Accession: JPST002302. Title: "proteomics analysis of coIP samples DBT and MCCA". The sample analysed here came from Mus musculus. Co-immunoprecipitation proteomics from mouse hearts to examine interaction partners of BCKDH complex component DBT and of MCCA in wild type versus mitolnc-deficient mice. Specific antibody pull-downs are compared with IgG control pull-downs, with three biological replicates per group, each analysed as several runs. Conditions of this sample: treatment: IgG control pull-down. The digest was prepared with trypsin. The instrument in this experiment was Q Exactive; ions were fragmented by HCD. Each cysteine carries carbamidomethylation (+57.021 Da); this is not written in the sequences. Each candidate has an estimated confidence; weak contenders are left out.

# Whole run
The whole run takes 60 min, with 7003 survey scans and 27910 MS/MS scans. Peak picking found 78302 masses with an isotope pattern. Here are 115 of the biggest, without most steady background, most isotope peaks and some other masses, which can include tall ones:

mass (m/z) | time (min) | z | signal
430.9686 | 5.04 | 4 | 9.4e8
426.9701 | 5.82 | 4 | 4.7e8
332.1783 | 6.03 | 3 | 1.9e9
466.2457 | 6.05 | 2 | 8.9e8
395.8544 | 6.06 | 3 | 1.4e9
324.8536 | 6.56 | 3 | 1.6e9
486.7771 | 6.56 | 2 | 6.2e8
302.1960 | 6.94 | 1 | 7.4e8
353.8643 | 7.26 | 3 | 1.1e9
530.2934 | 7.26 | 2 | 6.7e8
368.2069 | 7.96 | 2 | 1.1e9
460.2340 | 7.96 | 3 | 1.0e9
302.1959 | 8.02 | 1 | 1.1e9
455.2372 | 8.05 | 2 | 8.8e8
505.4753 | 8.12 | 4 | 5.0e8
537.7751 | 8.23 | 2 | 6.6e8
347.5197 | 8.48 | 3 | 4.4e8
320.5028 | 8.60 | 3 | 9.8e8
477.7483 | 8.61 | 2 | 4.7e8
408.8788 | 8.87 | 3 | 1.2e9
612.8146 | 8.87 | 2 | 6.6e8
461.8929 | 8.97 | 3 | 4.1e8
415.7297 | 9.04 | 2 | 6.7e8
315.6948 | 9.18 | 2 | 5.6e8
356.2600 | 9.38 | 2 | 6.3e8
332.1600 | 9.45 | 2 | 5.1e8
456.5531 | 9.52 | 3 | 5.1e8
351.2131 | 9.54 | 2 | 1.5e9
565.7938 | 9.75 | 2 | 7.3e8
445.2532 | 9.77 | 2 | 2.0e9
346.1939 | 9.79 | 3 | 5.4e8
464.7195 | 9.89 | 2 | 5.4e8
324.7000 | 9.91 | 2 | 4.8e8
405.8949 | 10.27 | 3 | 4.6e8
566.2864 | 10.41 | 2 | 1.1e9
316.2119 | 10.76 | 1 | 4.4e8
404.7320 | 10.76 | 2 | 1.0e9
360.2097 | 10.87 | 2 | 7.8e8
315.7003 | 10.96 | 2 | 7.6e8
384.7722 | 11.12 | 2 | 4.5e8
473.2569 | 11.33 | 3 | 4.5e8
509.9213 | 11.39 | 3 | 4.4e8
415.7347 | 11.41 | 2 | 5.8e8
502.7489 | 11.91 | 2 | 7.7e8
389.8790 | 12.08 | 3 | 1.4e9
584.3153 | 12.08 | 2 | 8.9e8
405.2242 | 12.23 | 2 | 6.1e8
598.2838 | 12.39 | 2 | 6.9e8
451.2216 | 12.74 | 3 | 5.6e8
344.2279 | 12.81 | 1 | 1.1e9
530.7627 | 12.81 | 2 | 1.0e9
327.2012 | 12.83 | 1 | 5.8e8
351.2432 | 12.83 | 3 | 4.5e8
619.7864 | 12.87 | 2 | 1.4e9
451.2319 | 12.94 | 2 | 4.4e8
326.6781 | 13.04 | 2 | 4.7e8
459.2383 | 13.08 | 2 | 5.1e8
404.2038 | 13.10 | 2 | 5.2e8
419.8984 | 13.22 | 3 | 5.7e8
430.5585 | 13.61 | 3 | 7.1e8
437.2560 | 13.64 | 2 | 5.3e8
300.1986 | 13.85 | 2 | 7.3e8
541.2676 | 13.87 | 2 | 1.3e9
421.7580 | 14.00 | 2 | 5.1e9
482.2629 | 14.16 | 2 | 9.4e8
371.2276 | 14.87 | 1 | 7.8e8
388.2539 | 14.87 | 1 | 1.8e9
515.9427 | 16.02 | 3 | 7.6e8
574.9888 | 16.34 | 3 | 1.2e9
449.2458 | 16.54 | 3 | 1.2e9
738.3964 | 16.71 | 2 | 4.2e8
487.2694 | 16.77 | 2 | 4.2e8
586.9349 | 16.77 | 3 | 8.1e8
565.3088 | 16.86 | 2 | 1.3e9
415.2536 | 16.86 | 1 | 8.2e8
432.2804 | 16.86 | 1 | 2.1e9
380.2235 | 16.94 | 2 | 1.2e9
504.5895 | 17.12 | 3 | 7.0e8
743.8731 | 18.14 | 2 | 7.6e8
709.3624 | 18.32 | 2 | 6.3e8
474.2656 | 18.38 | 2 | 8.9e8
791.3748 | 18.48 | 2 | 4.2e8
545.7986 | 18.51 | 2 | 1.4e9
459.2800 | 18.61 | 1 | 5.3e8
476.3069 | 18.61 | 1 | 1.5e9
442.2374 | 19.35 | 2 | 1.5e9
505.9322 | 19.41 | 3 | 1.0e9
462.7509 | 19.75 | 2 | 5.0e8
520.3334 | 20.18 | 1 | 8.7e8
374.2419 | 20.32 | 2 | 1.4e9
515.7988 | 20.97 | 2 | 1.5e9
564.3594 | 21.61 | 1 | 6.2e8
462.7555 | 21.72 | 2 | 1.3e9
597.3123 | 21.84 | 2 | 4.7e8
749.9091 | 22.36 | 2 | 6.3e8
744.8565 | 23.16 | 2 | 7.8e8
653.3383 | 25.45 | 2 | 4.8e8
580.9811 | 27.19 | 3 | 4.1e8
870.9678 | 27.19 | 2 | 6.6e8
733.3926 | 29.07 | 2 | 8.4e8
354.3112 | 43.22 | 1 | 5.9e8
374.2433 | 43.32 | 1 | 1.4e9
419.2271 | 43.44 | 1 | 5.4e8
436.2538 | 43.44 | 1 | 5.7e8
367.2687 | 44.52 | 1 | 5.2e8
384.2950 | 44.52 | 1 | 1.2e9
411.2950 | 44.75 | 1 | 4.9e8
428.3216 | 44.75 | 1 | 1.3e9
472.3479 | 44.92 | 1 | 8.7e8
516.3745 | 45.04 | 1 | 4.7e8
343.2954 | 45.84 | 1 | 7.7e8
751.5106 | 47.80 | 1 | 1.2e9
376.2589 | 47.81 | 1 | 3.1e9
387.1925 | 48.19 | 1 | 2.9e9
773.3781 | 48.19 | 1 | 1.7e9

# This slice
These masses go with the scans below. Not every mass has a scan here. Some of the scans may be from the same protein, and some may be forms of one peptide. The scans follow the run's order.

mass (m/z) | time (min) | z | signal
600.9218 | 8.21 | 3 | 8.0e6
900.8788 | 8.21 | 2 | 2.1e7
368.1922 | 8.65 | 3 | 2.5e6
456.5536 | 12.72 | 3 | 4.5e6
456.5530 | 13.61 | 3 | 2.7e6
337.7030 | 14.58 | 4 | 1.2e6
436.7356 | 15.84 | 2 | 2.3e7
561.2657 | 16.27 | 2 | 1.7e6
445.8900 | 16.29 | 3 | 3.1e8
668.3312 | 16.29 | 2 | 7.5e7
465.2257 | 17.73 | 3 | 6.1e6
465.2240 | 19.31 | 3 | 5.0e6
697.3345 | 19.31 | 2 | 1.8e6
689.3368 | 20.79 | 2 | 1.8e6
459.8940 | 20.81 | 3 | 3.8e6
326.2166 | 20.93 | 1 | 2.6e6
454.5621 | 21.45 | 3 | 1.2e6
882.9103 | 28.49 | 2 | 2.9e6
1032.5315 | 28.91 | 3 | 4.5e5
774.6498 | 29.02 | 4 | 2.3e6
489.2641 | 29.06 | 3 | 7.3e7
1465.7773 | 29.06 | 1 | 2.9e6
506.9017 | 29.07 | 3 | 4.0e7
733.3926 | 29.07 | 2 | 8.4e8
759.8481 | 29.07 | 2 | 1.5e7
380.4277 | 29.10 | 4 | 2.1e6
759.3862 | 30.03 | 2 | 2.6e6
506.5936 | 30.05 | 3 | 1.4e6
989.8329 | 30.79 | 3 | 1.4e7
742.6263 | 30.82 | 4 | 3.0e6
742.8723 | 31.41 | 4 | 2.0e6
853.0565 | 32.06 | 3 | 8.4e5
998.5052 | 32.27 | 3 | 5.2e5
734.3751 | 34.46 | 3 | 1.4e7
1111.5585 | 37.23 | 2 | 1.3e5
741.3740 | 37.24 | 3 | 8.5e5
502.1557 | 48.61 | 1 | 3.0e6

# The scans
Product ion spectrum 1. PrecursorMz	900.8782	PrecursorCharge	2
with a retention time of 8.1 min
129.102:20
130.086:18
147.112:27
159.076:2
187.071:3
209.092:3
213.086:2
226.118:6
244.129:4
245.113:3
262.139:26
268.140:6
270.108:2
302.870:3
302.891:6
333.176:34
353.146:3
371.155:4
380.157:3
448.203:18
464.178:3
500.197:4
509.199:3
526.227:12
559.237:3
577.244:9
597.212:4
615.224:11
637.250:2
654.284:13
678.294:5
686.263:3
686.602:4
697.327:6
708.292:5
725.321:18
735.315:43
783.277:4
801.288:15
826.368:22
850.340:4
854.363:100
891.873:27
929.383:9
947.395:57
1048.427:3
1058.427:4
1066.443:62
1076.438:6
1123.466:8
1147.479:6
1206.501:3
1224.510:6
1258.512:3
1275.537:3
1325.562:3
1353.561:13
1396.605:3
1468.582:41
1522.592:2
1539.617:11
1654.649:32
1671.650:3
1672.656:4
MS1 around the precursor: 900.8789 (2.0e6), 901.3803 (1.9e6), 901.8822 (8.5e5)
Candidates, best first:
  [Gln->pyro-Glu]-QREEQAEPDGTEDADK - firm
Peak labels:
* 129.102 = y1-18
* 130.086 = y1-17
* 147.112 = y1
* 159.076 = internal-GT
* 187.071 = internal-DA
* 213.086 = internal-PD
* 244.129 = y2-18
* 245.113 = y2-17
* 262.139 = y2
* 268.140 = b2
* 270.108 = internal-PDG
* 333.176 = y3
* 371.155 = internal-PDGT
* 380.157 = b3-17
* 448.203 = y4
* 500.197 = internal-PDGTE
* 509.199 = b4-17
* 526.227 = b4
* 559.237 = y5-18
* 577.244 = y5
* 615.224 = internal-PDGTED
* 654.284 = b5
* 678.294 = y6
* 697.327 = a6
* 708.292 = b6-17
* 725.321 = b6
* 735.315 = y7
* 826.368 = a7
* 850.340 = y8
* 854.363 = b7
* 891.873 = parent-18^2+
* 929.383 = y9-18
* 947.395 = y9
* 1048.427 = b9-18
* 1058.427 = y10-18
* 1066.443 = b9
* 1076.438 = y10
* 1123.466 = b10
* 1147.479 = y11
* 1206.501 = b11-18
* 1224.510 = b11
* 1258.512 = y12-17
* 1275.537 = y12
* 1325.562 = a12
* 1353.561 = b12
* 1468.582 = b13
* 1522.592 = b14-17
* 1539.617 = b14
* 1654.649 = b15

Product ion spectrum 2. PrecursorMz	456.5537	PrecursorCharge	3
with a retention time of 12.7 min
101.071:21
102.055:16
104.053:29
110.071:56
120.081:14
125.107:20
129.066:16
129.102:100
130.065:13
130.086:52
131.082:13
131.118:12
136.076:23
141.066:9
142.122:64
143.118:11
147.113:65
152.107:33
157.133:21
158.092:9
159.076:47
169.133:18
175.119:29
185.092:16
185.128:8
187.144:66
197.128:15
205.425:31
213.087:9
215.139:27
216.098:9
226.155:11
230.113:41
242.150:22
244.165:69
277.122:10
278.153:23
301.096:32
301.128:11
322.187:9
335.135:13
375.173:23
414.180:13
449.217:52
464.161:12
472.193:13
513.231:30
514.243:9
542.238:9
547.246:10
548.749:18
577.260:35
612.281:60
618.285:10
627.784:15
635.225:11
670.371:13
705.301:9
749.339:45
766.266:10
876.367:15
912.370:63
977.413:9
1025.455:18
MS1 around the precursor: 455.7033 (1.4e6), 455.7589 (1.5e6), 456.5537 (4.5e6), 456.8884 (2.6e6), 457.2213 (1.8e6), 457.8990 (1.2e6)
Candidates, best first:
  LTGAIM[Dioxidation]HYGNMK - good
Peak labels:
* 101.071 = internal-GA-28
* 104.053 = imm. M
* 110.071 = imm. H
* 129.066 = internal-GA
* 129.102 = y1-18
* 130.086 = y1-17
* 131.082 = internal-TG-28
* 136.076 = imm. Y
* 141.066 = internal-TG-18
* 147.113 = y1
* 157.133 = internal-AI-28
* 159.076 = internal-TG
* 185.128 = internal-AI
* 187.144 = a2
* 197.128 = b2-18
* 215.139 = b2
* 230.113 = internal-TGA
* 242.150 = internal-GAI
* 244.165 = a3
* 277.122 = internal-IM[Dioxidation]
* 278.153 = y2
* 301.096 = internal-M[Dioxidation]H
* 301.128 = internal-HY
* 335.135 = internal-YGN
* 375.173 = y6^2+
* 414.180 = internal-IM[Dioxidation]H
* 449.217 = y4
* 464.161 = internal-M[Dioxidation]HY
* 472.193 = internal-HYGN
* 513.231 = y8^2+
* 548.749 = y9^2+
* 577.260 = y10^2+
* 612.281 = y5
* 627.784 = y11^2+
* 749.339 = y6
* 912.370 = y7
* 1025.455 = y8

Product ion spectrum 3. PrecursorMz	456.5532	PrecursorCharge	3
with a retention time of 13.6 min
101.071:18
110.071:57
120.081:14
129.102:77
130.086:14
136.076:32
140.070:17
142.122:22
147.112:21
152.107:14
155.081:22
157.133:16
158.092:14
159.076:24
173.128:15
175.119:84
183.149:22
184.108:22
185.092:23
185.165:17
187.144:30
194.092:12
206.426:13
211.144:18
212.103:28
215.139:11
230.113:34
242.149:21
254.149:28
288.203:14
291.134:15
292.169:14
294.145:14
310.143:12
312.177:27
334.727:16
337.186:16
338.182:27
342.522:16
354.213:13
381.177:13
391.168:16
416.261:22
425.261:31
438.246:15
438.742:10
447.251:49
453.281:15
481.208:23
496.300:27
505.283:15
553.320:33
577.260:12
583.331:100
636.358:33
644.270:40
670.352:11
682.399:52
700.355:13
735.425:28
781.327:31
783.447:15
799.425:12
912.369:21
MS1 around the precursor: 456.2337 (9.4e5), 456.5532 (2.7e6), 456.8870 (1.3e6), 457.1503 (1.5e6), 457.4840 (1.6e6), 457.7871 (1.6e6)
Same precursor as scan 2. A modification may sit on another residue here, which would move the fragments between the two sites. Recurring here: that scan's b2, y1, y7 and y10^2+.
Candidates, best first:
  LTGAIMHYGNM[Dioxidation]K - good
Peak labels:
* 110.071 = imm. H
* 129.102 = y1-18
* 130.086 = y1-17
* 136.076 = imm. Y
* 147.112 = y1
* 187.144 = a2
* 212.103 = internal-TGA-18
* 215.139 = b2
* 230.113 = internal-TGA
* 242.149 = internal-GAI
* 254.149 = b3-18
* 310.143 = y2
* 391.168 = y6^2+
* 481.208 = y4
* 577.260 = y10^2+
* 644.270 = y5
* 781.327 = y6
* 912.369 = y7

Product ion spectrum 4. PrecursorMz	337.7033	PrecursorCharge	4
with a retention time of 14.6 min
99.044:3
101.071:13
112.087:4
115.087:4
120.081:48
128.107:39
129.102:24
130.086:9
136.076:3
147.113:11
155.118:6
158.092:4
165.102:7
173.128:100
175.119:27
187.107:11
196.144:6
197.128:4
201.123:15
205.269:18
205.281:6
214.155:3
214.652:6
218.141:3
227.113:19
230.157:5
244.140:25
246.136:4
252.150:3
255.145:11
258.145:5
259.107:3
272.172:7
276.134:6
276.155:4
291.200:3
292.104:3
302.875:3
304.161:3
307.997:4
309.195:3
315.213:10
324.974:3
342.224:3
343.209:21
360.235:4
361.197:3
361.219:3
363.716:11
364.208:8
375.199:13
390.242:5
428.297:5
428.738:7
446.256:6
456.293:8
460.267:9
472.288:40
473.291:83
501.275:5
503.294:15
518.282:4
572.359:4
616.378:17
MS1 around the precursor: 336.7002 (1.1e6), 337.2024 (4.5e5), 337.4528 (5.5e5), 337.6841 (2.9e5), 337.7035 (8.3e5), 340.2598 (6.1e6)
Candidates, best first:
  SRVIFQLKAER at M+1 - firm
Peak labels:
* 101.071 = imm. Q
* 112.087 = imm. R-17
* 120.081 = imm. F
* 158.092 = y1-17
* 175.119 = y1
* 227.113 = b2-17
* 244.140 = b2
* 252.150 = y4^2+
* 304.161 = y2
* 315.213 = a3
* 343.209 = b3
* 363.716 = y6-18^2+
* 364.208 = y6-17^2+
* 375.199 = y3
* 428.297 = a4
* 446.256 = y7^2+
* 456.293 = b4
* 503.294 = y4
* 616.378 = y5

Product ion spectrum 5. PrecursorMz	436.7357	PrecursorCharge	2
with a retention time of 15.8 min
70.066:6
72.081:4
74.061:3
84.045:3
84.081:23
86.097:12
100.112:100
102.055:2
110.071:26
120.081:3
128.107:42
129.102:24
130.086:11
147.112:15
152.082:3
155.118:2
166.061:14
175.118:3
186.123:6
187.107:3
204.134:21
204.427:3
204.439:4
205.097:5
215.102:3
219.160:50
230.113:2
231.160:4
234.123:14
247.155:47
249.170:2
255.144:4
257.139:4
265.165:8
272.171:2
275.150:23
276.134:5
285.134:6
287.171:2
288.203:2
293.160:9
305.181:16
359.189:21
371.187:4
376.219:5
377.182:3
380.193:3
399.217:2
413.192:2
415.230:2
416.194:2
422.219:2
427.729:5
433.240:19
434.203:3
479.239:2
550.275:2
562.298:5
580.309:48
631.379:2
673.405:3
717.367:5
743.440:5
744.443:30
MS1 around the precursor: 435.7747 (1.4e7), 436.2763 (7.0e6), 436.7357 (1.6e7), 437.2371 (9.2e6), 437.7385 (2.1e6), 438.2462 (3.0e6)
Candidates, best first:
  [Acetyl]-IHFGATGK - good
Peak labels:
* 74.061 = imm. T
* 84.081 = imm. K-17
* 86.097 = imm. L/I
* 110.071 = imm. H
* 120.081 = imm. F
* 128.107 = a1
* 129.102 = y1-18
* 130.086 = y1-17
* 147.112 = y1
* 186.123 = y2-18
* 187.107 = y2-17
* 204.134 = y2
* 205.097 = internal-FG
* 230.113 = internal-GAT
* 257.139 = internal-HF-28
* 265.165 = a2
* 275.150 = b2-18
* 276.134 = internal-FGA
* 285.134 = internal-HF
* 287.171 = y3-18
* 293.160 = b2
* 305.181 = y3
* 359.189 = y7^2+
* 376.219 = y4
* 377.182 = internal-FGAT
* 413.192 = internal-HFGA
* 415.230 = y5-18
* 422.219 = b3-18
* 427.729 = parent-18^2+
* 433.240 = y5
* 479.239 = b4-18
* 550.275 = b5-18
* 562.298 = y6-18
* 580.309 = y6
* 717.367 = y7

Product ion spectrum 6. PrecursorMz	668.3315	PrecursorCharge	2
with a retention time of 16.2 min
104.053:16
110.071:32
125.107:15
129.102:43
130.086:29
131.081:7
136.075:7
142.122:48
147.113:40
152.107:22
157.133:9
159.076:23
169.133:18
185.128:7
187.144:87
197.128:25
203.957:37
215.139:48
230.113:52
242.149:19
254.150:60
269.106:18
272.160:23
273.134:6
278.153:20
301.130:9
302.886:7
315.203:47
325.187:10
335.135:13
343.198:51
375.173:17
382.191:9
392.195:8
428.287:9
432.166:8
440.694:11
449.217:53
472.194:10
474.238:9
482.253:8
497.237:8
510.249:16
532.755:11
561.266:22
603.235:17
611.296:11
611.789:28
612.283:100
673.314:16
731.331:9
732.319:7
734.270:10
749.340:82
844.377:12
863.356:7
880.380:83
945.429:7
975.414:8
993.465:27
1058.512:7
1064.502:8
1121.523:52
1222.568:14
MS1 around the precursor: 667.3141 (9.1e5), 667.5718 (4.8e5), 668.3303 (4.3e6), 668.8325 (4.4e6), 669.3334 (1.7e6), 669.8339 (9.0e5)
Relative to scan 3, this peptide measures about 31.99 Da lighter. The peaks in common include that scan's b2 and y1. Shifted by that mass, divided by the ion's charge: scan 3's y2 to 278.153, y4 to 449.217, y5 to 612.283, y6 to 749.340, y6^2+ to 375.173.
Candidates, best first:
  LTGAIMHYGNMK - firm
Peak labels:
* 104.053 = imm. M
* 110.071 = imm. H
* 129.102 = y1-18
* 130.086 = y1-17
* 131.081 = internal-TG-28
* 136.075 = imm. Y
* 147.113 = y1
* 157.133 = internal-AI-28
* 159.076 = internal-TG
* 185.128 = internal-AI
* 187.144 = a2
* 197.128 = b2-18
* 215.139 = b2
* 230.113 = internal-TGA
* 242.149 = internal-GAI
* 254.150 = b3-18
* 269.106 = internal-MH
* 272.160 = b3
* 273.134 = internal-HY-28
* 278.153 = y2
* 301.130 = internal-HY
* 315.203 = a4
* 325.187 = b4-18
* 335.135 = internal-YGN
* 343.198 = b4
* 375.173 = y6^2+
* 382.191 = internal-IMH
* 392.195 = y3
* 440.694 = y7^2+
* 449.217 = y4
* 472.194 = internal-HYGN
* 497.237 = y8^2+
* 532.755 = y9^2+
* 561.266 = y10^2+
* 611.789 = y11^2+
* 612.283 = y5
* 732.319 = y6-17
* 749.340 = y6
* 863.356 = y7-17
* 880.380 = y7
* 993.465 = y8
* 1058.512 = b10
* 1064.502 = y9
* 1121.523 = y10
* 1222.568 = y11

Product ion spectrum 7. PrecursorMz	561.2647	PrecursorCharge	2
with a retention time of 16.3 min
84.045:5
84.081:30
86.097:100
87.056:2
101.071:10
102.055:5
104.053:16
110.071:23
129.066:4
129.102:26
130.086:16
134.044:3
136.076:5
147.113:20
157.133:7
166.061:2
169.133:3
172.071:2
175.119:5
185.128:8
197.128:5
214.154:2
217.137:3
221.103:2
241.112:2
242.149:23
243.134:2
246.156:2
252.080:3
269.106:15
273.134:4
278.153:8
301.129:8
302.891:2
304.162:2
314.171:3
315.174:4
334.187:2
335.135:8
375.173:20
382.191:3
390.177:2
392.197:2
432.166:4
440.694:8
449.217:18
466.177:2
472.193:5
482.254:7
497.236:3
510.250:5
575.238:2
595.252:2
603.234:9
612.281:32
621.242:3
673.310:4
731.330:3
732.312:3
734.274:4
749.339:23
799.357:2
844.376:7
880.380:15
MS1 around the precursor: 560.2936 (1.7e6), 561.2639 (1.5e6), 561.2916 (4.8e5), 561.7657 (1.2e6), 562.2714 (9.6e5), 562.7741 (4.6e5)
Against scan 6, this peptide measures about 214.13 Da lighter. The two peak together, so the shorter may have broken off the longer in the ion source. Recurring here: scan 6's y3, y4, y5, y6, y6^2+, y7, y7^2+ and y8^2+. Moved by the same mass: that scan's b4 to 129.066 (b2 here), b10 to 844.376 (b8 here).
Candidates, best first:
  GAIMHYGNMK - firm
Peak labels:
* 84.081 = imm. K-17
* 86.097 = imm. L/I
* 87.056 = imm. N
* 101.071 = a2
* 104.053 = imm. M
* 110.071 = imm. H
* 129.066 = b2
* 129.102 = y1-18
* 130.086 = y1-17
* 136.076 = imm. Y
* 147.113 = y1
* 157.133 = internal-AI-28
* 172.071 = internal-GN
* 185.128 = internal-AI
* 214.154 = a3
* 241.112 = internal-MH-28
* 242.149 = b3
* 269.106 = internal-MH
* 273.134 = internal-HY-28
* 278.153 = y2
* 301.129 = internal-HY
* 335.135 = internal-YGN
* 375.173 = y6^2+
* 382.191 = internal-IMH
* 392.197 = y3
* 440.694 = y7^2+
* 449.217 = y4
* 466.177 = internal-YGNM
* 472.193 = internal-HYGN
* 482.254 = a5
* 497.236 = y8^2+
* 510.250 = b5
* 595.252 = y5-17
* 612.281 = y5
* 673.310 = b6
* 732.312 = y6-17
* 749.339 = y6
* 844.376 = b8
* 880.380 = y7

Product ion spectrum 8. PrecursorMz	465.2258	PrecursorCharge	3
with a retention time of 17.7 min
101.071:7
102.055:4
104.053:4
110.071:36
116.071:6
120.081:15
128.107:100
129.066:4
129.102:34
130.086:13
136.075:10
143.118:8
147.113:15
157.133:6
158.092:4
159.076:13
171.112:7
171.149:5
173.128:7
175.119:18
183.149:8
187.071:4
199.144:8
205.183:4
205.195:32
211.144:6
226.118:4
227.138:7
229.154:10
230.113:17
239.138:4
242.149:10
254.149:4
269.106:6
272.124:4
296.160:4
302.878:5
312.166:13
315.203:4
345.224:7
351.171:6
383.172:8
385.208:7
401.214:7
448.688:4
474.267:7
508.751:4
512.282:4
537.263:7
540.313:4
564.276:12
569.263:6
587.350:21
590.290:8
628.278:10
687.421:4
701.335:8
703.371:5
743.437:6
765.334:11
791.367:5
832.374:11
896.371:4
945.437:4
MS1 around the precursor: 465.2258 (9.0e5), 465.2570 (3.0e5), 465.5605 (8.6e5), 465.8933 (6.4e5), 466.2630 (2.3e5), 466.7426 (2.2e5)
Candidates, best first:
  [Acetyl]-LTGAIMHYGNM[Oxidation]K - good
Peak labels:
* 104.053 = imm. M
* 110.071 = imm. H
* 128.107 = a1
* 129.102 = y1-18
* 130.086 = y1-17
* 136.075 = imm. Y
* 147.113 = y1
* 229.154 = a2
* 230.113 = internal-TGA
* 239.138 = b2-18
* 242.149 = internal-GAI
* 296.160 = b3-18
* 351.171 = y6-64^2+
* 383.172 = y6^2+
* 385.208 = b4
* 401.214 = y4-64
* 448.688 = y7^2+
* 537.263 = y10-64^2+
* 564.276 = y5-64
* 569.263 = y10^2+
* 628.278 = y5
* 701.335 = y6-64
* 765.334 = y6
* 832.374 = y7-64
* 896.371 = y7

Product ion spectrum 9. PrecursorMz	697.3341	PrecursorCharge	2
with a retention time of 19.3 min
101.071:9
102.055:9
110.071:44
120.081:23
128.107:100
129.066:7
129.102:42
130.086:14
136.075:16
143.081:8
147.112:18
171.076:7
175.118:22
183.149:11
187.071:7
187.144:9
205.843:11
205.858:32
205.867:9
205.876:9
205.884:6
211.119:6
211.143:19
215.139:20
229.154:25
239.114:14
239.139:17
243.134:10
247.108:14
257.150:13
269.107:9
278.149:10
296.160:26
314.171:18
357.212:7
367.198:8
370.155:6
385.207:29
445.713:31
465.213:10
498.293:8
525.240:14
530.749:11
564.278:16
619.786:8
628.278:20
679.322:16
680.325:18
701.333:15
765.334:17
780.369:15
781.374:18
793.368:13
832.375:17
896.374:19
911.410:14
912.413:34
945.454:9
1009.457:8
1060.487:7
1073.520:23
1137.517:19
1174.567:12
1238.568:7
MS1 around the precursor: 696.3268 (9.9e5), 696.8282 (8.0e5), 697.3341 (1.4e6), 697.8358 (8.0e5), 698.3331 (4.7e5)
The same neutral mass as scan 8, at another charge, but 2 min later. Recurring here: scan 8's b4, y1, y5, y6 and y7.
Candidates, best first:
  [Acetyl]-LTGAIMHYGNM[Oxidation]K - good
Peak labels:
* 101.071 = internal-GA-28
* 110.071 = imm. H
* 128.107 = a1
* 129.066 = internal-GA
* 129.102 = y1-18
* 130.086 = y1-17
* 136.075 = imm. Y
* 147.112 = y1
* 229.154 = a2
* 239.139 = b2-18
* 257.150 = b2
* 269.107 = internal-MH
* 296.160 = b3-18
* 314.171 = b3
* 357.212 = a4
* 367.198 = b4-18
* 385.207 = b4
* 465.213 = y4
* 498.293 = b5
* 564.278 = y5-64
* 619.786 = y11^2+
* 628.278 = y5
* 701.333 = y6-64
* 765.334 = y6
* 832.375 = y7-64
* 896.374 = y7
* 1009.457 = y8
* 1073.520 = y10-64
* 1137.517 = y10
* 1174.567 = y11-64
* 1238.568 = y11

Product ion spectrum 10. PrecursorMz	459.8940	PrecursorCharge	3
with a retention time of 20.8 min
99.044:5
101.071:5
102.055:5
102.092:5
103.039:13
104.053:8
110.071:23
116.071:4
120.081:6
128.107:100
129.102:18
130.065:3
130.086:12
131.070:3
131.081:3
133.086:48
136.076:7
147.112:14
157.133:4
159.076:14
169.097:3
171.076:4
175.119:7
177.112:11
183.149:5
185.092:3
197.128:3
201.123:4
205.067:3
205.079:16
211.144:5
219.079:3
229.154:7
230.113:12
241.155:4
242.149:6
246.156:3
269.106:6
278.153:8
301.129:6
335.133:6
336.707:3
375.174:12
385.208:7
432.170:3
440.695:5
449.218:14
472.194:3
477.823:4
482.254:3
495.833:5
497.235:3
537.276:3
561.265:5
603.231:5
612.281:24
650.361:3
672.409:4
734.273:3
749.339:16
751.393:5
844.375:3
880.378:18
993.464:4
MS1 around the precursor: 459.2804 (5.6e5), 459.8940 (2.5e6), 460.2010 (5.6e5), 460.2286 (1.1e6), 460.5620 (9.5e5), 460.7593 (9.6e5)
Relative to scan 9, the neutral mass is about 15.99 Da lighter. Shared peaks include that scan's b4 and y1. Moved by the same mass: scan 9's y4 to 449.218, y5 to 612.281, y6 to 749.339, y7 to 880.378, y8 to 993.464.
Candidates, best first:
  [Acetyl]-LTGAIMHYGNMK - good
Peak labels:
* 104.053 = imm. M
* 110.071 = imm. H
* 128.107 = a1
* 129.102 = y1-18
* 130.086 = y1-17
* 131.081 = internal-TG-28
* 136.076 = imm. Y
* 147.112 = y1
* 159.076 = internal-TG
* 229.154 = a2
* 230.113 = internal-TGA
* 242.149 = internal-GAI
* 269.106 = internal-MH
* 278.153 = y2
* 301.129 = internal-HY
* 335.133 = internal-YGN
* 375.174 = y6^2+
* 385.208 = b4
* 432.170 = internal-MHY
* 440.695 = y7^2+
* 449.218 = y4
* 472.194 = internal-HYGN
* 497.235 = y8^2+
* 561.265 = y10^2+
* 612.281 = y5
* 749.339 = y6
* 880.378 = y7
* 993.464 = y8

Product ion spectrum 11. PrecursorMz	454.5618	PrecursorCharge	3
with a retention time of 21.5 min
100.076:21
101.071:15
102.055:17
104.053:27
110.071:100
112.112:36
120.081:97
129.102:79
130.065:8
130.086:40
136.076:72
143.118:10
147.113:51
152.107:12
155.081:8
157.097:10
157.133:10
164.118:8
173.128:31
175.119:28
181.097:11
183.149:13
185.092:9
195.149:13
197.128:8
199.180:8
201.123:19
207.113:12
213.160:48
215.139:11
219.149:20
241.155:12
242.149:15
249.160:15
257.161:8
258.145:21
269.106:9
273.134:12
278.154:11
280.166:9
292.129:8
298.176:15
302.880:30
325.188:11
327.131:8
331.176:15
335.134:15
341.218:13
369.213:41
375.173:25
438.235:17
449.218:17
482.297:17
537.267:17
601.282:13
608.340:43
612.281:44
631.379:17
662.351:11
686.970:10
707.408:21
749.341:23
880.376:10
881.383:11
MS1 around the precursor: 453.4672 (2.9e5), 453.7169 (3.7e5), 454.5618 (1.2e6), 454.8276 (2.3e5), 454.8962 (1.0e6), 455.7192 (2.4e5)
Relative to scan 6, the neutral mass is about 26.02 Da heavier. Shared peaks include that scan's y1, y2, y4, y5, y6, y6^2+ and y7. Moved by the same mass: that scan's b2 to 241.155, b3 to 298.176, b4 to 369.213.
Candidates, best first:
  [Delta:H(2)C(2)]-LTGAIMHYGNMK - good
Peak labels:
* 104.053 = imm. M
* 110.071 = imm. H
* 112.112 = a1
* 129.102 = y1-18
* 130.086 = y1-17
* 136.076 = imm. Y
* 147.113 = y1
* 213.160 = a2
* 241.155 = b2
* 242.149 = internal-GAI
* 269.106 = internal-MH
* 278.154 = y2
* 280.166 = b3-18
* 298.176 = b3
* 335.134 = internal-YGN
* 341.218 = a4
* 369.213 = b4
* 375.173 = y6^2+
* 449.218 = y4
* 482.297 = b5
* 612.281 = y5
* 749.341 = y6
* 880.376 = y7
* 881.383 = y7 isotope

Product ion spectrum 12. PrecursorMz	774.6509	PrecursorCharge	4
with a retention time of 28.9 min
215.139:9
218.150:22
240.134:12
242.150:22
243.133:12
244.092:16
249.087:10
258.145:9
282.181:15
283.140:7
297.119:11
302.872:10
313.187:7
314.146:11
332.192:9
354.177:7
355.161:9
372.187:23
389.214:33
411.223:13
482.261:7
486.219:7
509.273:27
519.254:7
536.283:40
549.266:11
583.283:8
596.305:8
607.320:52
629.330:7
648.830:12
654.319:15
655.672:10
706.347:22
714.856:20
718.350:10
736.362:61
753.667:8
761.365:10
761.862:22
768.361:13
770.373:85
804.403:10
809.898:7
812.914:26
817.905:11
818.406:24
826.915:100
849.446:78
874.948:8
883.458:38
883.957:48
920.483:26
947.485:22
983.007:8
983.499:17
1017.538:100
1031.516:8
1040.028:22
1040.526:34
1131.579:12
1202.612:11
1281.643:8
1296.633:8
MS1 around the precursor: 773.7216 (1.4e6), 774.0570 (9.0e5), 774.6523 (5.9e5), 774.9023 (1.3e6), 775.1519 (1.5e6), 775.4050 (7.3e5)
Candidates, best first:
  KENPNANKGTLEDQIIQANPALEAFGNAK - firm
Peak labels:
* 215.139 = internal-TL
* 218.150 = y2
* 240.134 = b2-18
* 242.150 = internal-QI
* 243.133 = internal-LE
* 244.092 = internal-EN
* 258.145 = b2
* 282.181 = internal-PAL
* 283.140 = b5-18^2+
* 313.187 = internal-IQA
* 314.146 = internal-QAN
* 332.192 = y3
* 354.177 = b3-18
* 355.161 = b3-17
* 372.187 = b3
* 389.214 = y4
* 411.223 = internal-PALE
* 482.261 = internal-PALEA
* 486.219 = internal-LEDQ
* 509.273 = y10^2+
* 519.254 = y5-17
* 536.283 = y5
* 583.283 = b5
* 607.320 = y6
* 629.330 = internal-PALEAF
* 648.830 = b12^2+
* 654.319 = b6
* 655.672 = b18^3+
* 706.347 = b13^2+
* 718.350 = y7-18
* 736.362 = y7
* 761.365 = b14-18^2+
* 761.862 = b14-17^2+
* 768.361 = b7
* 770.373 = b14^2+
* 817.905 = b15-18^2+
* 818.406 = b15-17^2+
* 826.915 = b15^2+
* 849.446 = y8
* 874.948 = b16-17^2+
* 883.458 = b16^2+
* 883.957 = b16^2+ isotope
* 920.483 = y9
* 947.485 = b17^2+
* 983.007 = b18^2+
* 1017.538 = y10
* 1031.516 = b19-17^2+
* 1040.028 = b19^2+
* 1040.526 = b19^2+ isotope
* 1131.579 = y11
* 1202.612 = y12

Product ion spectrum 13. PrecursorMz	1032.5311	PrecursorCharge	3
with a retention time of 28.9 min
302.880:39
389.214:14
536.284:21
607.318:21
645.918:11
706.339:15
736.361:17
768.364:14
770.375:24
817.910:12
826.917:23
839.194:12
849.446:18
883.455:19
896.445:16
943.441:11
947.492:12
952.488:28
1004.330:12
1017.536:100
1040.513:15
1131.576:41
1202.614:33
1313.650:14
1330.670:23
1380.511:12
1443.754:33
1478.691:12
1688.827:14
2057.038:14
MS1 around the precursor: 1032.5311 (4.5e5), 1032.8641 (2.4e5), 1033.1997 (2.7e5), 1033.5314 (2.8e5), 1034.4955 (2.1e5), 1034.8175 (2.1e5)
Same neutral mass as scan 12, at another charge and at about the same time. The peaks in common include that scan's y4, y5, y6, y7, y8, y10, y11 and y12.
Candidates, best first:
  KENPNANKGTLEDQIIQANPALEAFGNAK - firm
Peak labels:
* 389.214 = y4
* 536.284 = y5
* 607.318 = y6
* 706.339 = b13^2+
* 736.361 = y7
* 768.364 = b7
* 770.375 = b14^2+
* 817.910 = b15-18^2+
* 826.917 = b15^2+
* 849.446 = y8
* 883.455 = b16^2+
* 947.492 = b17^2+
* 1017.536 = y10
* 1131.576 = y11
* 1202.614 = y12
* 1313.650 = y13-17
* 1330.670 = y13
* 1443.754 = y14

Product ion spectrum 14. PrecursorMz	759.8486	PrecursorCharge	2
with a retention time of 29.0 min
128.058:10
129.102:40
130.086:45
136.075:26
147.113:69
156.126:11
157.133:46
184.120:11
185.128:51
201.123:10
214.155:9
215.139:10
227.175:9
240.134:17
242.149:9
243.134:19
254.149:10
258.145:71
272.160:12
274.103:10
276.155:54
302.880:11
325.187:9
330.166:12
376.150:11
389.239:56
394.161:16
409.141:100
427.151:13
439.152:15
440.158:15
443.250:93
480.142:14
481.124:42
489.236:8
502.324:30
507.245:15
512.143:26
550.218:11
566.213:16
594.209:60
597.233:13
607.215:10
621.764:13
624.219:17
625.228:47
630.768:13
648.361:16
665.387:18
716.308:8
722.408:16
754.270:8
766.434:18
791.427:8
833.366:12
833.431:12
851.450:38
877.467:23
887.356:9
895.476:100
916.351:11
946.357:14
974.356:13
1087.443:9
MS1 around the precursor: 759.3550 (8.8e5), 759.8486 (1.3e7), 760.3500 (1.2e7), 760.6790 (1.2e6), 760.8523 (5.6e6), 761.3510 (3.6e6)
Candidates, best first:
  LASADIETYLLEK and an iron(III) ion in place of three protons (+52.911 Da), position not fixed by the fragments - good
Peak labels:
* 129.102 = y1-18
* 130.086 = y1-17
* 136.075 = imm. Y
* 147.113 = y1
* 157.133 = a2
* 185.128 = b2
* 215.139 = internal-IE-28
* 227.175 = internal-LL
* 243.134 = internal-IE
* 254.149 = b3-18
* 258.145 = y2-18
* 272.160 = b3
* 276.155 = y2
* 325.187 = b4-18
* 376.150 = internal-ETY-18
* 389.239 = y3
* 394.161 = internal-ETY
* 502.324 = y4
* 507.245 = internal-IETY
* 624.219 = b6
* 648.361 = y5-17
* 665.387 = y5
* 766.434 = y6
* 877.467 = y7-18
* 895.476 = y7

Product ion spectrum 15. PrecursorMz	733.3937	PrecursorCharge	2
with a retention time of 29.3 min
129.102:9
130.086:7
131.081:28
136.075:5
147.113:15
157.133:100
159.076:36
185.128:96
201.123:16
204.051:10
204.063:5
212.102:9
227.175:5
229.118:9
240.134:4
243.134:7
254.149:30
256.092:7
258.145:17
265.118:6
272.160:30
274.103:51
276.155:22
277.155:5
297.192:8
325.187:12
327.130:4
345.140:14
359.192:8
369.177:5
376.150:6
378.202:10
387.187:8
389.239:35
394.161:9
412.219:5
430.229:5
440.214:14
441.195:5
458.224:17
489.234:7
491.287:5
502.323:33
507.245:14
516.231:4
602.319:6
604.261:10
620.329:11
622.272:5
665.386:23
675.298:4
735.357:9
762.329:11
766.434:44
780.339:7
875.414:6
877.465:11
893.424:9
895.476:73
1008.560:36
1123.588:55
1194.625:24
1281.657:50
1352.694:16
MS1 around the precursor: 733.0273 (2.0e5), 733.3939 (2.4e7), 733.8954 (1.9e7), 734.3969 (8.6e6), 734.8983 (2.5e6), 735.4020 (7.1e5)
Against scan 14, the neutral mass is about 52.91 Da lighter. Shared peaks include that scan's b3, y1, y2, y3, y4, y5, y6 and y7.
Candidates, best first:
  LASADIETYLLEK - firm
Peak labels:
* 129.102 = y1-18
* 130.086 = y1-17
* 131.081 = internal-AS-28
* 136.075 = imm. Y
* 147.113 = y1
* 157.133 = a2
* 159.076 = internal-AS
* 185.128 = b2
* 201.123 = internal-DI-28
* 227.175 = internal-LL
* 229.118 = internal-DI
* 243.134 = internal-IE
* 254.149 = b3-18
* 256.092 = internal-SAD-18
* 258.145 = y2-18
* 265.118 = internal-TY
* 272.160 = b3
* 274.103 = internal-SAD
* 276.155 = y2
* 277.155 = internal-YL
* 325.187 = b4-18
* 345.140 = internal-ASAD
* 376.150 = internal-ETY-18
* 378.202 = internal-TYL
* 387.187 = internal-SADI
* 389.239 = y3
* 394.161 = internal-ETY
* 430.229 = a5
* 440.214 = b5-18
* 458.224 = b5
* 491.287 = internal-TYLL
* 502.323 = y4
* 507.245 = internal-IETY
* 665.386 = y5
* 766.434 = y6
* 877.465 = y7-18
* 895.476 = y7
* 1008.560 = y8
* 1123.588 = y9
* 1194.625 = y10
* 1281.657 = y11
* 1352.694 = y12

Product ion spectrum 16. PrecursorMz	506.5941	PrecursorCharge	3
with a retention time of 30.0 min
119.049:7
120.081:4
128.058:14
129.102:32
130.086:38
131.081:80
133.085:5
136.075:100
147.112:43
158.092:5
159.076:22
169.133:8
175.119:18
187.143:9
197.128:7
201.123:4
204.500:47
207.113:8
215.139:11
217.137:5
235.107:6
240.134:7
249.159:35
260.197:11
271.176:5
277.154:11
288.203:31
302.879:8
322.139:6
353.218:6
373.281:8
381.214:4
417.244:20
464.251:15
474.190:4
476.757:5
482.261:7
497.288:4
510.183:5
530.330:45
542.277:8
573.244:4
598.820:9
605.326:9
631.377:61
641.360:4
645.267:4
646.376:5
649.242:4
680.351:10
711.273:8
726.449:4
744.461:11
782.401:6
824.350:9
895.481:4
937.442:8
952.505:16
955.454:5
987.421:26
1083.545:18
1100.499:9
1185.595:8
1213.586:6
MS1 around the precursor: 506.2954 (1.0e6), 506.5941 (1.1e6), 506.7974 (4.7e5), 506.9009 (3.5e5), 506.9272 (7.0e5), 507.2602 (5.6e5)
Candidates, best first:
  SAYLMGLNSADLLK, carrying a sodium ion in place of a proton (+21.982 Da) at an undetermined site - good
Peak labels:
* 129.102 = y1-18
* 130.086 = y1-17
* 131.081 = a2
* 136.075 = imm. Y
* 147.112 = y1
* 159.076 = b2
* 187.143 = y3^2+
* 207.113 = internal-AY-28
* 235.107 = internal-AY
* 249.159 = internal-YL-28
* 260.197 = y2
* 277.154 = internal-YL
* 322.139 = b3
* 373.281 = y3
* 476.757 = y9^2+
* 542.277 = y10^2+
* 598.820 = y11^2+
* 680.351 = y12^2+
* 782.401 = y7
* 895.481 = y8
* 937.442 = b9
* 952.505 = y9
* 1083.545 = y10

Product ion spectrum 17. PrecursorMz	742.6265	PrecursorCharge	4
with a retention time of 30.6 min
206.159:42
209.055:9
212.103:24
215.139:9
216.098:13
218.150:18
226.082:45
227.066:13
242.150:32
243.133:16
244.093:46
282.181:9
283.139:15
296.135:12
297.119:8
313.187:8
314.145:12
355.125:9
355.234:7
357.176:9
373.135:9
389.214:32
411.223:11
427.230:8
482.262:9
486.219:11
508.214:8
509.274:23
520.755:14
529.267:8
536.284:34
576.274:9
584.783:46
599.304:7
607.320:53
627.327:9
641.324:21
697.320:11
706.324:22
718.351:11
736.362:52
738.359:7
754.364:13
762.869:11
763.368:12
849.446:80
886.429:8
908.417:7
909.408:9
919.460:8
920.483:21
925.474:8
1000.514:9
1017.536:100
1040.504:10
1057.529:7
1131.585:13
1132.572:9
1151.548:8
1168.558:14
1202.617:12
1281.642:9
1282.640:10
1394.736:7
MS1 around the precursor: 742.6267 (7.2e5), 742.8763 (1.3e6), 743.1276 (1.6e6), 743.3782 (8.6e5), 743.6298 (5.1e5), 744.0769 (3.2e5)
Relative to scan 13, the neutral mass is about 128.09 Da lighter. The peaks in common include that scan's y4, y5, y6, y7, y8, y10, y11 and y12. Shifted by that mass, divided by the ion's charge: that scan's b14^2+ to 706.324 (b13^2+ here), b15^2+ to 762.869 (b14^2+ here).
Candidates, best first:
  ENPNANKGTLEDQIIQANPALEAFGNAK - firm
Peak labels:
* 212.103 = internal-NP
* 215.139 = internal-TL
* 216.098 = a2
* 218.150 = y2
* 226.082 = b2-18
* 227.066 = b2-17
* 242.150 = internal-QI
* 243.133 = internal-LE
* 244.093 = b2
* 282.181 = internal-PAL
* 283.139 = internal-PNA
* 313.187 = internal-IQA
* 314.145 = internal-QAN
* 355.125 = internal-EDQ-18
* 355.234 = internal-QII
* 357.176 = internal-DQI
* 373.135 = internal-EDQ
* 389.214 = y4
* 411.223 = internal-PALE
* 427.230 = internal-IQAN
* 482.262 = internal-PALEA
* 486.219 = internal-LEDQ
* 508.214 = b5-18
* 509.274 = y10^2+
* 536.284 = y5
* 576.274 = b11-17^2+
* 584.783 = b11^2+
* 607.320 = y6
* 697.320 = b13-18^2+
* 706.324 = b13^2+
* 718.351 = y7-18
* 736.362 = y7
* 762.869 = b14^2+
* 763.368 = b14^2+ isotope
* 849.446 = y8
* 908.417 = b9-18
* 909.408 = b9-17
* 920.483 = y9
* 1000.514 = y10-17
* 1017.536 = y10
* 1131.585 = y11
* 1168.558 = b11
* 1202.617 = y12

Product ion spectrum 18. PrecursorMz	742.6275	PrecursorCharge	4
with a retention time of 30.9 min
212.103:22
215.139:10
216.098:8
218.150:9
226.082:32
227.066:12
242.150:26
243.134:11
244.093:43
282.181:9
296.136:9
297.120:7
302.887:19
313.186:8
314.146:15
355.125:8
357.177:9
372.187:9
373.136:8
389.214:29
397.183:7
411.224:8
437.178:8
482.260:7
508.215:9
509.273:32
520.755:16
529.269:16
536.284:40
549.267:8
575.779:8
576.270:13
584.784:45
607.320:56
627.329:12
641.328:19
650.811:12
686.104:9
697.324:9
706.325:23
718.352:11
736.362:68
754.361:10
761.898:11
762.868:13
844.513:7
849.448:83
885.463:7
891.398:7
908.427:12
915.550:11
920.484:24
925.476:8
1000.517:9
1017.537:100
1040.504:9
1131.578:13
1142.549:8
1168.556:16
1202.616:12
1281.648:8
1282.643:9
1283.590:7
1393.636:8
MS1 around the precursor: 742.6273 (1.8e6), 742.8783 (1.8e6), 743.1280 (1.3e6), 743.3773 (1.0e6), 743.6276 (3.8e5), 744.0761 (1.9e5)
The same precursor as scan 17 and at about the same time. The peaks in common include scan 17's y6, y7, y8, y9, y10, y10^2+, y11 and y12.
Candidates, best first:
  ENPNANKGTLEDQIIQANPALEAFGNAK - firm
Peak labels:
* 212.103 = internal-NP
* 215.139 = internal-TL
* 216.098 = a2
* 218.150 = y2
* 226.082 = b2-18
* 227.066 = b2-17
* 242.150 = internal-QI
* 243.134 = internal-LE
* 244.093 = b2
* 282.181 = internal-PAL
* 313.186 = internal-IQA
* 314.146 = internal-QAN
* 355.125 = internal-EDQ-18
* 357.177 = internal-DQI
* 372.187 = y4-17
* 373.136 = internal-EDQ
* 389.214 = y4
* 397.183 = internal-NPNA
* 411.224 = internal-PALE
* 437.178 = b4-18
* 482.260 = internal-PALEA
* 508.215 = b5-18
* 509.273 = y10^2+
* 536.284 = y5
* 575.779 = b11-18^2+
* 576.270 = b11-17^2+
* 584.784 = b11^2+
* 607.320 = y6
* 697.324 = b13-18^2+
* 706.325 = b13^2+
* 718.352 = y7-18
* 736.362 = y7
* 754.361 = b14-17^2+
* 762.868 = b14^2+
* 849.448 = y8
* 908.427 = b9-18
* 920.484 = y9
* 1000.517 = y10-17
* 1017.537 = y10
* 1131.578 = y11
* 1168.556 = b11
* 1202.616 = y12
* 1283.590 = b12
* 1393.636 = b13-18

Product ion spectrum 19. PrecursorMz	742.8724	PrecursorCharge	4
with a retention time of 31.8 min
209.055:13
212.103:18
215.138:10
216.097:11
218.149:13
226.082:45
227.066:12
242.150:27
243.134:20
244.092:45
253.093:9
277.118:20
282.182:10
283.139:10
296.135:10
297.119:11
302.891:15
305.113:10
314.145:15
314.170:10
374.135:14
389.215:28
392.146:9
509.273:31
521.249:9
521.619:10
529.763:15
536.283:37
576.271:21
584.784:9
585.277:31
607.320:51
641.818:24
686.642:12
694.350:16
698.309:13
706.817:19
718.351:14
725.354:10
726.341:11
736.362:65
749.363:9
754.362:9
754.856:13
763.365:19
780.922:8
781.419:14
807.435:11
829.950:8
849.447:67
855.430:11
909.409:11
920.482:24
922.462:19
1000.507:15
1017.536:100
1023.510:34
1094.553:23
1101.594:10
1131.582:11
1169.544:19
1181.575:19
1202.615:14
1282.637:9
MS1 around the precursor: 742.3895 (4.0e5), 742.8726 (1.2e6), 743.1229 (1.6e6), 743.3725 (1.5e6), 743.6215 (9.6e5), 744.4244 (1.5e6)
Candidates, best first:
  ENPN[Deamidated]ANKGTLEDQIIQANPALEAFGNAK - tentative
  ENPNAN[Deamidated]KGTLEDQIIQANPALEAFGNAK - tentative
Peak labels for the leading candidate:
* 212.103 = internal-NP
* 215.138 = internal-TL
* 216.097 = a2
* 218.149 = y2
* 226.082 = b2-18
* 227.066 = b2-17
* 242.150 = internal-QI
* 243.134 = internal-LE
* 244.092 = b2
* 282.182 = internal-PAL
* 283.139 = internal-ANP
* 314.145 = internal-QAN
* 314.170 = internal-ALE
* 389.215 = y4
* 509.273 = y10^2+
* 536.283 = y5
* 576.271 = b11-18^2+
* 585.277 = b11^2+
* 607.320 = y6
* 698.309 = b13-17^2+
* 706.817 = b13^2+
* 718.351 = y7-18
* 736.362 = y7
* 763.365 = b14^2+
* 849.447 = y8
* 909.409 = b9-18
* 920.482 = y9
* 1000.507 = y10-17
* 1017.536 = y10
* 1131.582 = y11
* 1169.544 = b11
* 1181.575 = b22^2+
* 1202.615 = y12

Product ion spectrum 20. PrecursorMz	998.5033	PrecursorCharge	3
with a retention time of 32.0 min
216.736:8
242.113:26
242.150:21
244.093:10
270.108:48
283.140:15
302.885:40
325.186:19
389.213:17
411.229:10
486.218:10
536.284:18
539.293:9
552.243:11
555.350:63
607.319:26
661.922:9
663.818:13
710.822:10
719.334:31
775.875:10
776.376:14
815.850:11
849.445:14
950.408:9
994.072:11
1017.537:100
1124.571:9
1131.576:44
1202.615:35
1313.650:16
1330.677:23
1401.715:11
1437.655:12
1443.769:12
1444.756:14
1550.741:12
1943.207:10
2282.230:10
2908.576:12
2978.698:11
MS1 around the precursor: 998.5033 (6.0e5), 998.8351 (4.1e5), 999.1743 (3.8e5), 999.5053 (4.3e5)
Candidates, best first:
  [Delta:H(2)C(2)]-ENPNANKGTLEDQIIQANPALEAFGNAK - speculative
Peak labels:
* 242.113 = a2
* 242.150 = internal-QI
* 244.093 = internal-DQ
* 270.108 = b2
* 283.140 = internal-PNA
* 389.213 = y4
* 486.218 = internal-LEDQ
* 536.284 = y5
* 552.243 = b5
* 607.319 = y6
* 710.822 = b13-17^2+
* 719.334 = b13^2+
* 775.875 = b14^2+
* 776.376 = b7-18
* 849.445 = y8
* 1017.537 = y10
* 1131.576 = y11
* 1202.615 = y12
* 1313.650 = y13-17
* 1330.677 = y13
* 1437.655 = b13
* 1443.769 = y14
* 1550.741 = b14

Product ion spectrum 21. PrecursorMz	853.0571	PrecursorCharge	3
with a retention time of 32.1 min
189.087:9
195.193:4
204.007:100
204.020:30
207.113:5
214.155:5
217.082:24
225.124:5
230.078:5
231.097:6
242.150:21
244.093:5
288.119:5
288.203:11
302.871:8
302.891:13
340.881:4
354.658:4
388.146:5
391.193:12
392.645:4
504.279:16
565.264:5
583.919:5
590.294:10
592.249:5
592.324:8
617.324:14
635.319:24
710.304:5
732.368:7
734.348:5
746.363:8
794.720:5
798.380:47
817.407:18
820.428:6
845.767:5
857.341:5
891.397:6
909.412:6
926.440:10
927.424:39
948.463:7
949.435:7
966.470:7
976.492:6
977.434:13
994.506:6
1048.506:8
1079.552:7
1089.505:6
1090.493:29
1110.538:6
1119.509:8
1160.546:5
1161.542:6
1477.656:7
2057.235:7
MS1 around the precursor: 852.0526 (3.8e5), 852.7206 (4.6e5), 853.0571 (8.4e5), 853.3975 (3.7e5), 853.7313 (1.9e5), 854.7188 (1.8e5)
Candidates, best first:
  SEAPPHIFSISDN[Deamidated]AYQ[Deamidated]YMLTDR - fair
  SEAPPHIFSISDN[Deamidated]AYQYMLTDR at M+1 - speculative
Peak labels for the leading candidate:
* 189.087 = a2
* 217.082 = b2
* 288.119 = b3
* 391.193 = y3
* 504.279 = y4
* 592.324 = internal-PPHIF
* 635.319 = y5
* 732.368 = b7
* 734.348 = b14^2+
* 798.380 = y6
* 909.412 = y7-18
* 927.424 = y7
* 948.463 = b9-18
* 966.470 = b9
* 1079.552 = b10
* 1090.493 = y8

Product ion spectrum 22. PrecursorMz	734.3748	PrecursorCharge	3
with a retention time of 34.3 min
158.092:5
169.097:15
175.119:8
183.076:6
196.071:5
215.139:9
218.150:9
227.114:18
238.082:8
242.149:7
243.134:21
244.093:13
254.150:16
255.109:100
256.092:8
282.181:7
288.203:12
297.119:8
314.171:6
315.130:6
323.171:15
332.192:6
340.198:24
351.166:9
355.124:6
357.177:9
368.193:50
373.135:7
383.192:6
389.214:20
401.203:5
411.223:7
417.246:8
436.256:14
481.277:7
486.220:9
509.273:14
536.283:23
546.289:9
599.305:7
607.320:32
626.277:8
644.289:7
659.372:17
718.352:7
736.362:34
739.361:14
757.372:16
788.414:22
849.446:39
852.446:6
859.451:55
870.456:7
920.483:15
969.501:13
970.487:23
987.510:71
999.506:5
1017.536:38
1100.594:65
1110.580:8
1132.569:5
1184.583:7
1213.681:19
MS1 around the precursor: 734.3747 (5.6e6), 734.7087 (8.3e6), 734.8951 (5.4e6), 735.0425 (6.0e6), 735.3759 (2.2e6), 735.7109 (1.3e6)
Relative to scan 17, the neutral mass is about 766.37 Da lighter. Shared peaks include that scan's y4, y5, y6, y7, y8, y9, y10 and y10^2+.
Candidates, best first:
  GTLEDQIIQAN[Deamidated]PALEAFGNAK - tentative
  GTLEDQIIQ[Deamidated]ANPALEAFGNAK - tentative
Peak labels for the leading candidate:
* 218.150 = y2
* 254.150 = b3-18
* 282.181 = internal-PAL
* 314.171 = internal-ALE
* 315.130 = internal-QAN[Deamidated]
* 332.192 = y3
* 355.124 = internal-EDQ-18
* 357.177 = internal-DQI
* 373.135 = internal-EDQ
* 383.192 = b4-18
* 389.214 = y4
* 401.203 = b4
* 411.223 = internal-PALE
* 486.220 = internal-LEDQ
* 509.273 = y10^2+
* 536.283 = y5
* 607.320 = y6
* 626.277 = b6-18
* 644.289 = b6
* 718.352 = y7-18
* 736.362 = y7
* 739.361 = b7-18
* 757.372 = b7
* 849.446 = y8
* 852.446 = b8-18
* 870.456 = b8
* 920.483 = y9
* 1017.536 = y10
* 1132.569 = y11
* 1184.583 = b11

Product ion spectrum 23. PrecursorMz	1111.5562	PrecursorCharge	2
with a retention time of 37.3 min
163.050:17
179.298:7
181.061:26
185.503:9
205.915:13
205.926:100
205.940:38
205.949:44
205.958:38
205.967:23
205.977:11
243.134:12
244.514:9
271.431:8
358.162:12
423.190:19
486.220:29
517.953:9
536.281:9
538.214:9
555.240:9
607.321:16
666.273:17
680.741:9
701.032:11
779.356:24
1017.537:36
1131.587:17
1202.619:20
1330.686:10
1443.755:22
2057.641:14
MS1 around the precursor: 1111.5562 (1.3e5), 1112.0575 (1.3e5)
Compared with scan 17, the neutral mass is about 745.38 Da lighter. Shared peaks include that scan's y5, y6, y10, y11 and y12. Moved by the same mass: scan 17's b11 to 423.190 (b4 here).
Candidates, best first:
  GTLEDQIIQANPALEAFGNAK with a sodium ion in place of a proton (+21.982 Da); the site is not settled - good
Peak labels:
* 423.190 = b4
* 536.281 = y5
* 538.214 = b5
* 607.321 = y6
* 666.273 = b6
* 779.356 = b7
* 1017.537 = y10
* 1131.587 = y11
* 1202.619 = y12
* 1330.686 = y13
* 1443.755 = y14

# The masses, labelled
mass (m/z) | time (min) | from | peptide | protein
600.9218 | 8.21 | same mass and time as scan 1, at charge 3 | [Gln->pyro-Glu]-QREEQAEPDGTEDADK | Myh6
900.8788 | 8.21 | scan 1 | [Gln->pyro-Glu]-QREEQAEPDGTEDADK | Myh6
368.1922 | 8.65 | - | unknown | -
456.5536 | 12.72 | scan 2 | LTGAIM[Dioxidation]HYGNMK | Myh6
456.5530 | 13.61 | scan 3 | LTGAIMHYGNM[Dioxidation]K | Myh6
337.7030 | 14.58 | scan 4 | SRVIFQLKAER at M+1 | Myh6 (or a close relative)
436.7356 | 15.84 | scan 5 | [Acetyl]-IHFGATGK | Myh6 (or a close relative)
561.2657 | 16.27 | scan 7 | GAIMHYGNMK | Myh6
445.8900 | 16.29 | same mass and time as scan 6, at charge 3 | LTGAIMHYGNMK | Myh6
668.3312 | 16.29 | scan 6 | LTGAIMHYGNMK | Myh6
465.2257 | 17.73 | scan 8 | [Acetyl]-LTGAIMHYGNM[Oxidation]K | Myh6
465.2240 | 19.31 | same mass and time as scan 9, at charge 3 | [Acetyl]-LTGAIMHYGNM[Oxidation]K | Myh6
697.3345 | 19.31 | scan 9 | [Acetyl]-LTGAIMHYGNM[Oxidation]K | Myh6
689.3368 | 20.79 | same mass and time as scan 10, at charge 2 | [Acetyl]-LTGAIMHYGNMK | Myh6
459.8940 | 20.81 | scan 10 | [Acetyl]-LTGAIMHYGNMK | Myh6
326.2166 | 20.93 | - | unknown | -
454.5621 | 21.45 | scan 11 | [Delta:H(2)C(2)]-LTGAIMHYGNMK | Myh6
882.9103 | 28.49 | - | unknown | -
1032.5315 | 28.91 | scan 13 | KENPNANKGTLEDQIIQANPALEAFGNAK | Myh6
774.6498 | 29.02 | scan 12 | KENPNANKGTLEDQIIQANPALEAFGNAK | Myh6
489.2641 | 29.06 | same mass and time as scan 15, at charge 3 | LASADIETYLLEK | Myh6 (or a close relative)
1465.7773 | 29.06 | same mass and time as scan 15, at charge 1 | LASADIETYLLEK | Myh6 (or a close relative)
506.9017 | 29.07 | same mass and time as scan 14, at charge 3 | LASADIETYLLEK plus an iron(III) ion in place of three protons (+52.911 Da), site not determined | Myh6 (or a close relative)
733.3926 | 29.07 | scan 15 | LASADIETYLLEK | Myh6 (or a close relative)
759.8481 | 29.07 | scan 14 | LASADIETYLLEK and an iron(III) ion in place of three protons (+52.911 Da), position not fixed by the fragments | Myh6 (or a close relative)
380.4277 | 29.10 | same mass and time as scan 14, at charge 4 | LASADIETYLLEK, carrying an iron(III) ion in place of three protons (+52.911 Da) at an undetermined site | Myh6 (or a close relative)
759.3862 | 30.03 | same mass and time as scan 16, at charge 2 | SAYLMGLNSADLLK plus a sodium ion in place of a proton (+21.982 Da), site not determined | Myh6 (or a close relative)
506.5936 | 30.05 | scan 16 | SAYLMGLNSADLLK plus a sodium ion in place of a proton (+21.982 Da), site not determined | Myh6 (or a close relative)
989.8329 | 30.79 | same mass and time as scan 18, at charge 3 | ENPNANKGTLEDQIIQANPALEAFGNAK | Myh6
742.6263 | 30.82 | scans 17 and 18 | ENPNANKGTLEDQIIQANPALEAFGNAK | Myh6
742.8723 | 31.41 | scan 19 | ENPN[Deamidated]ANKGTLEDQIIQANPALEAFGNAK (site uncertain) | Myh6
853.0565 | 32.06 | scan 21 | SEAPPHIFSISDN[Deamidated]AYQ[Deamidated]YMLTDR (uncertain) | Myh6 (or a close relative)
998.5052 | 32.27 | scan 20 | [Delta:H(2)C(2)]-ENPNANKGTLEDQIIQANPALEAFGNAK (only a guess) | Myh6, if the peptide is right
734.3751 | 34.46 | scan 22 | GTLEDQIIQAN[Deamidated]PALEAFGNAK (site uncertain) | Myh6 (or a close relative)
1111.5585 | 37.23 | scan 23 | GTLEDQIIQANPALEAFGNAK and a sodium ion in place of a proton (+21.982 Da), position not fixed by the fragments | Myh6 (or a close relative)
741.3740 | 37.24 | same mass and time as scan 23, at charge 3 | GTLEDQIIQANPALEAFGNAK with a sodium ion in place of a proton (+21.982 Da); the site is not settled | Myh6 (or a close relative)
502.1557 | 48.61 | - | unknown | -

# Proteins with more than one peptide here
- Scans 1, 2, 3, 4, 5, 6, 7, 8, 9, 10, 11, 12, 13, 14, 15, 16, 17, 18, 19, 21, 22 and 23: 11 peptides of Myosin-6 (Myh6, Q02566). These scans cover residues 148-169, 207-235, 251-282, 353-364 and 369-398 of its 1938 residues. 6 of the peptides could also come from a close relative. Scan 20 may belong here too.